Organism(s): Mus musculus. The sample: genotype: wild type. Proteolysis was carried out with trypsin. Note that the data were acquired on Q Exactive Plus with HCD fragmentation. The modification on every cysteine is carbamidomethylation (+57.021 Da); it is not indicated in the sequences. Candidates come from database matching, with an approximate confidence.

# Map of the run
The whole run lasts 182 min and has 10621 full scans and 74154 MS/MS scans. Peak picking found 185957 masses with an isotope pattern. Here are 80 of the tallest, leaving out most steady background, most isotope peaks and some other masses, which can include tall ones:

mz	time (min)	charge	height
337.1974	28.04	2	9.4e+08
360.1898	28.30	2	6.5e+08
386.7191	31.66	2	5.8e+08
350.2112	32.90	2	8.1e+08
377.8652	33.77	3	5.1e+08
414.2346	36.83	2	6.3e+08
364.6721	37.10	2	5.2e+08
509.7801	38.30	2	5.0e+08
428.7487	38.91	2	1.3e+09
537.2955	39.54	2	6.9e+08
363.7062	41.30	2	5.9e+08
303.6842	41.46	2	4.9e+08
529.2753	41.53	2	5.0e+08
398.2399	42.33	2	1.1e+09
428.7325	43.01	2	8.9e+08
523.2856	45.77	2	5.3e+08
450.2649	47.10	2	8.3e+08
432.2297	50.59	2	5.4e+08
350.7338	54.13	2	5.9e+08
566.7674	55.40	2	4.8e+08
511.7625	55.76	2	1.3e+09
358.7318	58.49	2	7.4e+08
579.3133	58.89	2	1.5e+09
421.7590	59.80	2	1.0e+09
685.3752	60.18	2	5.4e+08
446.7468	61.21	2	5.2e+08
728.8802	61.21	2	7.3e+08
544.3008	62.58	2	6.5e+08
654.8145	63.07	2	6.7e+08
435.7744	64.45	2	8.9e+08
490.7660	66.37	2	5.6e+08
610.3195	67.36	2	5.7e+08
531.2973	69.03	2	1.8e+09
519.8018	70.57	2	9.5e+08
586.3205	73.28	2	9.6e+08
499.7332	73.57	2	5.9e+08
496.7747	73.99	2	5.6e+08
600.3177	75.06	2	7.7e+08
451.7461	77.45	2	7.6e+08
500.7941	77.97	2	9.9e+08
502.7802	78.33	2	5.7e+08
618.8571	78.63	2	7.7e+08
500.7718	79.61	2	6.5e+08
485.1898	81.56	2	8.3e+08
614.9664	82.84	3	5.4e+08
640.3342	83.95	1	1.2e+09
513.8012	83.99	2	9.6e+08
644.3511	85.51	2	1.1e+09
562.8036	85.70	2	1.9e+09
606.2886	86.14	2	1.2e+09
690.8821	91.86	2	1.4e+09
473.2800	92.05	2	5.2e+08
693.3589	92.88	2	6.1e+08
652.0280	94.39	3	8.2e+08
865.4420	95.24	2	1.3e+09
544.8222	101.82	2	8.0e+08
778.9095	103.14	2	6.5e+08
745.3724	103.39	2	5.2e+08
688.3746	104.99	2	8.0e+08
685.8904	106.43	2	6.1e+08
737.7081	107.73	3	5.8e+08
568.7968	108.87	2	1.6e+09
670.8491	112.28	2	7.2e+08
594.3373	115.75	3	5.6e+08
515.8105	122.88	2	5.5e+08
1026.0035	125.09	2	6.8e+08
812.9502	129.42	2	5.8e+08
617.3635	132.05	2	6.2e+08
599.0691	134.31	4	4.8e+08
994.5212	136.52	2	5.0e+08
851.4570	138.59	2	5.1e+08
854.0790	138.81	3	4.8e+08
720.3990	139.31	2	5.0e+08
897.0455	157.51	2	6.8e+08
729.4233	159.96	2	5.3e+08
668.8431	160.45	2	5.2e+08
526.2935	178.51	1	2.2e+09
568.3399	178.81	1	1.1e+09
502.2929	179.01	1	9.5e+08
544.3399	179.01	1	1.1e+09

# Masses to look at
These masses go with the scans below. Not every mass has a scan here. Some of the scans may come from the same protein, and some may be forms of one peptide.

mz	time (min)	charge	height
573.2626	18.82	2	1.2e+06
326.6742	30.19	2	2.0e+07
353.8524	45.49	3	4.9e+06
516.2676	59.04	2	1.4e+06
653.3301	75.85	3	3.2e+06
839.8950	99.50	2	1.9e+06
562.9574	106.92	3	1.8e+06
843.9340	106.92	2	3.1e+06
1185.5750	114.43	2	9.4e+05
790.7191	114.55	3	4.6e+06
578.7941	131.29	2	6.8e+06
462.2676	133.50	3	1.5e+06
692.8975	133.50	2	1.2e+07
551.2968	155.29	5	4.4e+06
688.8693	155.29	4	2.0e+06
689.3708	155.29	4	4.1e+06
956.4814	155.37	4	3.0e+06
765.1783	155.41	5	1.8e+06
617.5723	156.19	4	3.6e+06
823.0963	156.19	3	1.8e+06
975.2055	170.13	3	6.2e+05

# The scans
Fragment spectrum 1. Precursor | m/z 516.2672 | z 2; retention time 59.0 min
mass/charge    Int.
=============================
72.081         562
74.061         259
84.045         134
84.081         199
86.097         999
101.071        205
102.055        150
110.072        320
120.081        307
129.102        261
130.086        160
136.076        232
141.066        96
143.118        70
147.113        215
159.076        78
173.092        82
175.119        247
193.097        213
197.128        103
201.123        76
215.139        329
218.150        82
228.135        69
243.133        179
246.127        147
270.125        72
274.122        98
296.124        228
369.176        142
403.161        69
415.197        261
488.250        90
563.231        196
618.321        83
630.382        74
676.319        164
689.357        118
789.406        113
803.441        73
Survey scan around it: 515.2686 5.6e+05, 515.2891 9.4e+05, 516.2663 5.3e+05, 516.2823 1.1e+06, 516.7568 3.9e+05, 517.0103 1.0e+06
Interpreted peaks: y1 at 175.119; y4 at 563.231; y5 at 676.319; y6 at 789.406; b2 at 243.133; a1 at 102.055; a2 at 215.139; Imm-E-H2O at 84.045; Imm-L/I at 86.097
Peptide candidates: {"ELLLCNNR": "99%"}

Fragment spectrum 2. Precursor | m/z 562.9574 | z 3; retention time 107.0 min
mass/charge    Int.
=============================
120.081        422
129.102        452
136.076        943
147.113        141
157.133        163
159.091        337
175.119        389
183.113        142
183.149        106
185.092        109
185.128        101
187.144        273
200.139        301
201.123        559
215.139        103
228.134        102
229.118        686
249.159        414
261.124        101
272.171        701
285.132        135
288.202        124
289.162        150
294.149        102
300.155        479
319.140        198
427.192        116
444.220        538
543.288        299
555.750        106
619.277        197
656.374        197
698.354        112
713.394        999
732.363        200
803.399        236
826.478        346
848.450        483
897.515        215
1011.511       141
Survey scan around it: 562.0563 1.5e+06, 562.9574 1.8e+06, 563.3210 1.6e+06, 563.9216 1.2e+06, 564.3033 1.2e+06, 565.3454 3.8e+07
Interpreted peaks: y1 at 175.119; y2 at 289.162; y5 at 619.277; y6 at 732.363; y7 at 803.399; b2 at 228.134; a2 at 200.139
Peptide candidates: {"NIGAGVMQIAISQDNR": "90%"}

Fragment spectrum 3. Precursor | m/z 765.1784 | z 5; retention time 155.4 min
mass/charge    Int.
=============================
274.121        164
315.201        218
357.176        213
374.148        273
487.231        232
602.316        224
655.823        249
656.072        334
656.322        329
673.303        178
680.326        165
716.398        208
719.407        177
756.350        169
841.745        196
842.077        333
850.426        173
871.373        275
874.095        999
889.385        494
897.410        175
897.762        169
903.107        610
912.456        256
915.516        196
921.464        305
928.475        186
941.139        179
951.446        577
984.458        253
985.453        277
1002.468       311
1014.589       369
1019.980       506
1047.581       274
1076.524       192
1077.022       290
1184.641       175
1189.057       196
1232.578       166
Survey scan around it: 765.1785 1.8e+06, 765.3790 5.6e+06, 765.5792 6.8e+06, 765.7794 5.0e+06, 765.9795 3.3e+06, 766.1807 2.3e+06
Interpreted peaks: y3 at 315.201; y6 at 719.407; y10 at 1047.581; y11 at 1184.641; y17 2+ at 951.446; y18 2+ at 1019.980; y18 3+ at 680.326; y19 2+ at 1076.524; y24 3+ at 874.095; y25 3+ at 903.107; b3 at 374.148; b4 at 487.231; b5 at 673.303; b7 at 889.385; b8 at 1002.468; b7-H2O at 871.373; b8-H2O at 984.458; b8-NH3 at 985.453; internal-CL at 274.121; y19 2+ 13C at 1077.022
Peptide candidates: {"NVCLWDTLISPGNSLIHGFTCHDHGATVLQYAPK": "90%"}

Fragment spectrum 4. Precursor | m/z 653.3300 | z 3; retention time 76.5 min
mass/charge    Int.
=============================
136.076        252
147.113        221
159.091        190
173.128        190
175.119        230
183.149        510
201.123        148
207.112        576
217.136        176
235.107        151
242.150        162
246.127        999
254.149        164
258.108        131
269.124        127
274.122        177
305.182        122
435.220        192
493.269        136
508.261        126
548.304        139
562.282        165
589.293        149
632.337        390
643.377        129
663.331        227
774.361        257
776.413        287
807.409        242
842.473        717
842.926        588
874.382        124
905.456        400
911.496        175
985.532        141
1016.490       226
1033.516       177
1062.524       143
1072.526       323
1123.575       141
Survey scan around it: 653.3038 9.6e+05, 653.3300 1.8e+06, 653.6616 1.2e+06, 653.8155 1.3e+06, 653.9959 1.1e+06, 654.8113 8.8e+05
Interpreted peaks: y1 at 147.113; y3 at 305.182; y5 2+ at 246.127; y6 at 562.282; y8 at 774.361; y16 2+ at 807.409; y17 2+ at 842.926; b2 at 274.122; internal-IAG at 242.150; internal-AGE at 258.108
Peptide candidates: {"CIAGEVAIVRDPDAGEGTK": "90%"}

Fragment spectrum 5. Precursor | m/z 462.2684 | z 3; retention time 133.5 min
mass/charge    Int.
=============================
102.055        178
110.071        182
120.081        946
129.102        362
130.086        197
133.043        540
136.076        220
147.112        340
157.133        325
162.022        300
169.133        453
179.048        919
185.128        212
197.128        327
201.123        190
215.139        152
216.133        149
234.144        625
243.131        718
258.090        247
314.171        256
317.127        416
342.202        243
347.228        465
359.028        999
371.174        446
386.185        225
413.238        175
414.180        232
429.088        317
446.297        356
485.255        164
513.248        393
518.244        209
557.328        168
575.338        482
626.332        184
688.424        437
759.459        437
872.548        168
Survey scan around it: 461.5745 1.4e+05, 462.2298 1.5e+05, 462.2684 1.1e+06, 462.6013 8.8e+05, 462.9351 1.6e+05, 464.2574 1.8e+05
Interpreted peaks: y1 at 147.112; y2 at 234.144; y3 at 347.228; y4 at 446.297; y5 at 575.338; y6 at 688.424; y7 at 759.459; y8 at 872.548; b3 at 317.127; b4 at 414.180; b5 at 513.248; b6 at 626.332; y1-NH3 at 130.086; y2-H2O at 216.133; y4-NH3 2+ at 215.139; y5-H2O at 557.328; a2 at 129.102; a4 at 386.185; a5 at 485.255; internal-ALE at 314.171; internal-LEV at 342.202; internal-ALEV at 413.238; Imm-E at 102.055; Imm-C(cam) at 133.043
Peptide candidates: {"VGCPVLALEVLSK": "99%"}

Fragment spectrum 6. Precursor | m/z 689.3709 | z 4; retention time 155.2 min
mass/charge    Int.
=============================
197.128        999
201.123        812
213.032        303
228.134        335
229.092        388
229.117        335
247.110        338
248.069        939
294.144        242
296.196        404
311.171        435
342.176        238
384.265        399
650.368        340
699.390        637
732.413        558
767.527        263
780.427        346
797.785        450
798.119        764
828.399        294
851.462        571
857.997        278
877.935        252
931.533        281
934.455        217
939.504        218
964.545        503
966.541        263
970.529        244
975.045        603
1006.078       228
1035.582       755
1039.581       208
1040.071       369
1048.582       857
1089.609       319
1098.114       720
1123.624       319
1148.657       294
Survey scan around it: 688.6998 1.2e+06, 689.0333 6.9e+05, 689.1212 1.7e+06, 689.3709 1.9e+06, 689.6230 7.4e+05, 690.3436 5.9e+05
Interpreted peaks: y6 at 767.527; y6 2+ at 384.265; y13 2+ at 857.997; y14 2+ at 931.533; y15 2+ at 975.045; y15 3+ at 650.368; y16 2+ at 1048.582; y16 3+ at 699.390; y17 2+ at 1098.114; y17 3+ at 732.413; y19 3+ at 797.785; b2 at 248.069; y15-NH3 2+ at 966.541; y16-H2O 2+ at 1039.581; y16-NH3 2+ at 1040.071; y17-NH3 2+ at 1089.609; internal-PV at 197.128; internal-PVV at 296.196; internal-NPV at 311.171; y19 3+ 13C at 798.119
Peptide candidates: {"SCNPVVFSFYNYLRTHPLLIRR with an M+2 precursor": "90%"}

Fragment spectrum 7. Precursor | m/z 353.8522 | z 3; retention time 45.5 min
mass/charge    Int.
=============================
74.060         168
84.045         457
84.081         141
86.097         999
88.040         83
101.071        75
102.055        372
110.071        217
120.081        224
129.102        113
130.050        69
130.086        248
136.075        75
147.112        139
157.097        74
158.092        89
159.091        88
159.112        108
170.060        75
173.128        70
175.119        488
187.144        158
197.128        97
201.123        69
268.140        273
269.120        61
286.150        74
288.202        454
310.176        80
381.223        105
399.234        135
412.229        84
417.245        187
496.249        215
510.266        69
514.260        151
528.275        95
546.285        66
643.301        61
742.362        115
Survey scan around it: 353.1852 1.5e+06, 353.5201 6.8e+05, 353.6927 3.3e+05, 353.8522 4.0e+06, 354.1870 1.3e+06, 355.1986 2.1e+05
Interpreted peaks: y1 at 175.119; y2 at 288.202; y3 at 417.245; y4 at 546.285; b2 at 286.150; b3 at 399.234; b4 at 514.260; b5 at 643.301; y1-NH3 at 158.092; y4-H2O at 528.275; b2-H2O at 268.140; b2-NH3 at 269.120; b3-H2O at 381.223; b4-H2O at 496.249; a1 at 102.055; Imm-E-H2O at 84.045; Imm-L/I at 86.097; Imm-D at 88.040
Peptide candidates: {"ERLDEELR": "99%"}

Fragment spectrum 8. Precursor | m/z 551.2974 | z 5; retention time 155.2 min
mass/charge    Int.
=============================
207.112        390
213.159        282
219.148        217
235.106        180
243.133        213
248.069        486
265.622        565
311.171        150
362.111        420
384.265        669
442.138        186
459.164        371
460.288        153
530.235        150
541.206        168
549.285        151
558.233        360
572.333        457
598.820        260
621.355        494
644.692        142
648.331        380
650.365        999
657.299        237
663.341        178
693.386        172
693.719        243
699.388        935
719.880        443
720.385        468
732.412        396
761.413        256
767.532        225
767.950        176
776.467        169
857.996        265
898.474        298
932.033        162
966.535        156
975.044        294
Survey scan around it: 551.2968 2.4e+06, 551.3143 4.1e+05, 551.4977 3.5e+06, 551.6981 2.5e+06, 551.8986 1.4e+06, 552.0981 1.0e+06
Interpreted peaks: y6 2+ at 384.265; y12 2+ at 776.467; y13 2+ at 857.996; y13 3+ at 572.333; y14 3+ at 621.355; y15 2+ at 975.044; y15 3+ at 650.365; y16 3+ at 699.388; y17 3+ at 732.412; b2 at 248.069; b3 at 362.111; b4 at 459.164; b5 at 558.233; b6 at 657.299; y12-NH3 2+ at 767.950; y15-NH3 2+ at 966.535; b4-NH3 at 442.138; b5-NH3 at 541.206; a5 at 530.235; internal-FS-CO at 207.112; internal-FS at 235.106; internal-NPV at 311.171
Peptide candidates: {"SCNPVVFSFYNYLRTHPLLIRR": "90%"}

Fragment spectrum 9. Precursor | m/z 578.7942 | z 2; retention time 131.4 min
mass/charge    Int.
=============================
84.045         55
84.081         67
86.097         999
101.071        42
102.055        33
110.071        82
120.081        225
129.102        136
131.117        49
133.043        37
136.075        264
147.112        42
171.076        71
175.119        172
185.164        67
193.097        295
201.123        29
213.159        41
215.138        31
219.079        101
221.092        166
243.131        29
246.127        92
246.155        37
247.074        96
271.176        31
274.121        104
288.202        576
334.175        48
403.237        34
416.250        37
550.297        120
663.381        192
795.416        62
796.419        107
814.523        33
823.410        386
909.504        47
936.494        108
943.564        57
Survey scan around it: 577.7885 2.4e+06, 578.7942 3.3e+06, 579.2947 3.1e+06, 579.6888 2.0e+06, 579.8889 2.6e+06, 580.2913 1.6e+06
Interpreted peaks: y1 at 175.119; y2 at 288.202; y4 at 550.297; y5 at 663.381; y6 at 823.410; y7 at 936.494; b2 at 221.092; b3 at 334.175; y2-NH3 at 271.176; a2 at 193.097; internal-IC-CO at 246.127; internal-IC at 274.121; Imm-L/I at 86.097; Imm-F at 120.081; Imm-C(cam) at 133.043; Imm-Y at 136.075
Peptide candidates: {"GYICIFDIR": "99%"}

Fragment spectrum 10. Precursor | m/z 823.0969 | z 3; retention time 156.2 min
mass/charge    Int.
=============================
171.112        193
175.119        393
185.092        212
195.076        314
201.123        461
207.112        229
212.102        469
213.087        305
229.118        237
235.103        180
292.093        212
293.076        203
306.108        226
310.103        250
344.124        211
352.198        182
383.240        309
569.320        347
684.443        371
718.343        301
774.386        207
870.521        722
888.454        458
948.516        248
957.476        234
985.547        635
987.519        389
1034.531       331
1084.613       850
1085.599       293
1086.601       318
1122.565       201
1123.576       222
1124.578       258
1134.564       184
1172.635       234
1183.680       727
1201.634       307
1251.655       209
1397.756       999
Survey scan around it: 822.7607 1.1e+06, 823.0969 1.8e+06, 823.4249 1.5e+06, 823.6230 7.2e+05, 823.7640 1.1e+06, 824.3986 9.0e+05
Interpreted peaks: y3 at 383.240; y4 at 569.320; y9 at 1086.601; y10 at 1201.634; y12 at 1397.756; y16 2+ at 948.516; b2 at 212.102; b2-NH3 at 195.076; b3-NH3 at 310.103; internal-TIH at 352.198
Peptide candidates: {"NPDMLFTIHPVDGTFLVWHVK with an M+1 precursor": "90%"}

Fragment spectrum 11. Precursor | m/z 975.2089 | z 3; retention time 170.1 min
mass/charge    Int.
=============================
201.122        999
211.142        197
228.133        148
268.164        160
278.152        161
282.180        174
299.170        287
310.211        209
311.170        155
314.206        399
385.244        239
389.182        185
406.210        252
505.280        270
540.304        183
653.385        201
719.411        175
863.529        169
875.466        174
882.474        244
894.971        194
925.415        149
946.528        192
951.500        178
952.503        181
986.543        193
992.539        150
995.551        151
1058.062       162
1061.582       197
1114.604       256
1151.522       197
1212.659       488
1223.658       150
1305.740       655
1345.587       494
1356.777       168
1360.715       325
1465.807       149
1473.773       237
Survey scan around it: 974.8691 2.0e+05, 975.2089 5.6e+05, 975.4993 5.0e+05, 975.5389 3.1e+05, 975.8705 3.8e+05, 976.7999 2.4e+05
Interpreted peaks: y2 at 278.152; y3 at 406.210; y4 at 505.280; y6 at 719.411; y7 at 882.474; y8 at 995.551; y10 at 1223.658; y11 at 1360.715; y17 2+ at 1058.062; y18 2+ at 1114.604; y20 2+ at 1212.659; b2 at 201.122; b3 at 314.206; b4 at 385.244; y3-NH3 at 389.182; internal-LN at 228.133; internal-IAN at 299.170; internal-PVL at 310.211; internal-NPV at 311.170
Peptide candidates: {"TVIANPVLYLNNHIHDILYTIVQMK with an M+1 precursor": "98%"}

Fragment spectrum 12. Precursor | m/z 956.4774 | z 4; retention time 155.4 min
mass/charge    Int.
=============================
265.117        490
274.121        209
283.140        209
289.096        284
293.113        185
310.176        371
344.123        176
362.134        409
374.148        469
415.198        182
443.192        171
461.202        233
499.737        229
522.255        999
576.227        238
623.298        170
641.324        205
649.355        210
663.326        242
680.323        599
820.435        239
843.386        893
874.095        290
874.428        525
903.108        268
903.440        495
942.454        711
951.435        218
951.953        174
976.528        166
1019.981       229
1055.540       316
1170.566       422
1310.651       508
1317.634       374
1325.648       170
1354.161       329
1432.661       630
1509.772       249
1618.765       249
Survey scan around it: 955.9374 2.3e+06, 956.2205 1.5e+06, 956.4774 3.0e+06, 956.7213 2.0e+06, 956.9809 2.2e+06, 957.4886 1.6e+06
Interpreted peaks: y17 2+ at 951.435; y18 2+ at 1019.981; y18 3+ at 680.323; y24 2+ at 1310.651; y24 3+ at 874.095; y25 2+ at 1354.161; y25 3+ at 903.108; b3 at 374.148; y12-H2O 2+ at 641.324; y17-H2O 2+ at 942.454; prec-NH3 4+ at 951.953; internal-LWD at 415.198; y24 3+ 13C at 874.428; y25 3+ 13C at 903.440
Peptide candidates: {"NVCLWDTLISPGNSLIHGFTCHDHGATVLQYAPK with an M+1 precursor": "45%", "anything else": "55%"}

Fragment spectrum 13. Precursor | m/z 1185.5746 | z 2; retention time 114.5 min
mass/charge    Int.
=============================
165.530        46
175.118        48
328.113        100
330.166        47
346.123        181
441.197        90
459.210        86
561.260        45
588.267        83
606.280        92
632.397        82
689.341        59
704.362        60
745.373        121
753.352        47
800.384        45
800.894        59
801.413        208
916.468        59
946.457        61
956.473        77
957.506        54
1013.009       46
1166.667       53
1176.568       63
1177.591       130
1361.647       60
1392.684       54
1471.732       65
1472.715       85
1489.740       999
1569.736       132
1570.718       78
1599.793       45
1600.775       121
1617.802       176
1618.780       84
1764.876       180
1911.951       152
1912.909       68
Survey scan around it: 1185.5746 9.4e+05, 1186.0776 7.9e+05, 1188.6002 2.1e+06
Interpreted peaks: y6 at 704.362; y7 at 801.413; y8 at 957.506; y10 at 1177.591; y12 at 1392.684; y13 at 1489.740; y13 2+ at 745.373; y14 at 1617.802; y15 at 1764.876; y16 at 1911.951; y16 2+ at 956.473; y17 2+ at 1013.009; b3 at 346.123; b4 at 459.210; b5 at 606.280; b6 at 753.352; b13 at 1569.736; y13-H2O at 1471.732; y13-NH3 at 1472.715; y14-H2O at 1599.793; y14-NH3 at 1600.775; y14-H2O 2+ at 800.384; y14-NH3 2+ at 800.894; b3-H2O at 328.113; b4-H2O at 441.197; b5-H2O at 588.267; prec-H2O 2+ at 1176.568; internal-SEI at 330.166; internal-PSQGYR at 689.341
Peptide candidates: {"ESEIFFQPSQGYRPPPFSEK": "99%"}

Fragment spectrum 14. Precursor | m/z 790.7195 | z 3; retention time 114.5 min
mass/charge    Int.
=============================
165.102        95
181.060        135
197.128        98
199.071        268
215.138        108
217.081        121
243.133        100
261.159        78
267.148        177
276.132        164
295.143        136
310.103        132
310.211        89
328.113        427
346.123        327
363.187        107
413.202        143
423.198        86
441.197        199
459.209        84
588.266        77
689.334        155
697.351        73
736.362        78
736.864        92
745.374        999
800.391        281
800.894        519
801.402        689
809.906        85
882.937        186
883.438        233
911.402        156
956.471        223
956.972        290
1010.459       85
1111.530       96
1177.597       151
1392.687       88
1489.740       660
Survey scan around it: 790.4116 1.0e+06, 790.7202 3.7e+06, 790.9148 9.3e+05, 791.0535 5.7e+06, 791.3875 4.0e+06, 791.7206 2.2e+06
Same neutral mass as scan 13, at another charge and at about the same time. Recurring here: scan 13's b3, b4, y10, y12, y13, y13 2+ and y16 2+.
Interpreted peaks: y3 at 363.187; y10 at 1177.597; y12 at 1392.687; y13 at 1489.740; y13 2+ at 745.374; y15 2+ at 882.937; y16 2+ at 956.471; b2 at 217.081; b3 at 346.123; b4 at 459.209; y13-H2O 2+ at 736.362; y13-NH3 2+ at 736.864; y14-H2O 2+ at 800.391; y14-NH3 2+ at 800.894; b2-H2O at 199.071; b3-H2O at 328.113; b4-H2O at 441.197; b5-H2O at 588.266; internal-EI-CO at 215.138; internal-EI at 243.133; internal-IF at 261.159; internal-FF-CO at 267.148; internal-FQ at 276.132; internal-FF at 295.143; internal-PSQGYR at 689.334; y14-NH3 2+ 13C at 801.402; y15 2+ 13C at 883.438; y16 2+ 13C at 956.972
Peptide candidates: {"ESEIFFQPSQGYRPPPFSEK": "90%"}

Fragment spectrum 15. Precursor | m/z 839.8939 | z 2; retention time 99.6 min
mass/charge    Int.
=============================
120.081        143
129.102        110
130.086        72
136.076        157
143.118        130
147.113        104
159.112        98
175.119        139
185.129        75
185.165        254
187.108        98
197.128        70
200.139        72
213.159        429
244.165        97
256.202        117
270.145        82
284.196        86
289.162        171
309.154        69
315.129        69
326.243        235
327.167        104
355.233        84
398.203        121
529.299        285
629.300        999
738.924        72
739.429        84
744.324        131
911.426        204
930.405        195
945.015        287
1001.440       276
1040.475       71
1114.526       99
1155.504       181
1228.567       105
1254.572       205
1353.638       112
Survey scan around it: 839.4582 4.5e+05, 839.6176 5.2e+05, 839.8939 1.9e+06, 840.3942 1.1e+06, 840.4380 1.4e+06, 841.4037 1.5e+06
Interpreted peaks: y1 at 175.119; y2 at 289.162; y5 at 629.300; y6 at 744.324; y7 at 930.405; y8 at 1001.440; y9 at 1114.526; y10 at 1228.567; b2 at 187.108; b3-H2O at 270.145; a2 at 159.112; Imm-Y at 136.076
Peptide candidates: {"SVTYNLAWDPQDNR": "99%"}

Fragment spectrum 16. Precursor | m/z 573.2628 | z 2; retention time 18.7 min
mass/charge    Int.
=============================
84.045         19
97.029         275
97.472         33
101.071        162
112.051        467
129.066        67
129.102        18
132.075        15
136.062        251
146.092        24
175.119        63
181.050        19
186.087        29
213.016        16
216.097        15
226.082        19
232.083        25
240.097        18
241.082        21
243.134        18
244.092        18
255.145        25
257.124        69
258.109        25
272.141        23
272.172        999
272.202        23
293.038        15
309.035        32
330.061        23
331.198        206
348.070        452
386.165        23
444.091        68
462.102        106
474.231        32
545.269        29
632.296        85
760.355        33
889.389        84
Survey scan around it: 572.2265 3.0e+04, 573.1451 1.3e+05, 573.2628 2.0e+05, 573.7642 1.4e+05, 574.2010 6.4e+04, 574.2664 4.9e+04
Interpreted peaks: y1 at 175.119; y2 at 272.172; y4 at 474.231; y5 at 545.269; y6 at 632.296; y7 at 760.355; y8 at 889.389; b2 at 129.066; b3 at 257.124; b4 at 386.165; y2-NH3 at 255.145; b3-NH3 at 240.097; a2 at 101.071; internal-GQ at 186.087; internal-QS at 216.097; internal-QE at 258.109; Imm-E-H2O at 84.045
Peptide candidates: {"AGQEQSASDPR": "99%"}

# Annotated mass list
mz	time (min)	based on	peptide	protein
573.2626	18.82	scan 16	AGQEQSASDPR	Dmxl2
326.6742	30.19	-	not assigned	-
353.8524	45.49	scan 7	ERLDEELR	Pam16
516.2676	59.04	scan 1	ELLLCNNR	Rabggta
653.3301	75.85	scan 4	CIAGEVAIVRDPDAGEGTK	Dmxl2
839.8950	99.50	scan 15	SVTYNLAWDPQDNR	Dmxl2
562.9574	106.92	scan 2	NIGAGVMQIAISQDNR	Dmxl2
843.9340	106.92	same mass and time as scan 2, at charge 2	NIGAGVMQIAISQDNR	Dmxl2
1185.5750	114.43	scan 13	ESEIFFQPSQGYRPPPFSEK	Dmxl2
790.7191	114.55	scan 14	ESEIFFQPSQGYRPPPFSEK	Dmxl2
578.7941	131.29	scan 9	GYICIFDIR	Dmxl2
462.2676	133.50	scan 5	VGCPVLALEVLSK	Dmxl2
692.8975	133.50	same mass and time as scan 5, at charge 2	VGCPVLALEVLSK	Dmxl2
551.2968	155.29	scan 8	SCNPVVFSFYNYLRTHPLLIRR	Dmxl2
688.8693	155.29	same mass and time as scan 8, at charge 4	SCNPVVFSFYNYLRTHPLLIRR	Dmxl2
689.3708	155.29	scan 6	SCNPVVFSFYNYLRTHPLLIRR with an M+2 precursor	Dmxl2
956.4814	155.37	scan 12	NVCLWDTLISPGNSLIHGFTCHDHGATVLQYAPK with an M+1 precursor (only a guess)	Dmxl2, if the peptide is right
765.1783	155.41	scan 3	NVCLWDTLISPGNSLIHGFTCHDHGATVLQYAPK	Dmxl2
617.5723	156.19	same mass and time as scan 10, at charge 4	NPDMLFTIHPVDGTFLVWHVK with an M+1 precursor	Dmxl2
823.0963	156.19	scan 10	NPDMLFTIHPVDGTFLVWHVK with an M+1 precursor	Dmxl2
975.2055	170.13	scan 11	TVIANPVLYLNNHIHDILYTIVQMK with an M+1 precursor	Dmxl2

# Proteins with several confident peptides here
- Scans 2, 3, 4, 5, 6, 8, 9, 10, 11, 13, 14, 15 and 16: 11 peptides of DmX-like protein 2 (Dmxl2, Q8BPN8). These scans cover residues 111-124, 505-525, 873-892, 1373-1391, 1831-1852, 1894-1906, 2003-2013, 2212-2236, 2874-2907, 2918-2926 and 2988-3003 of its 3032 residues. Scan 12 may belong here too.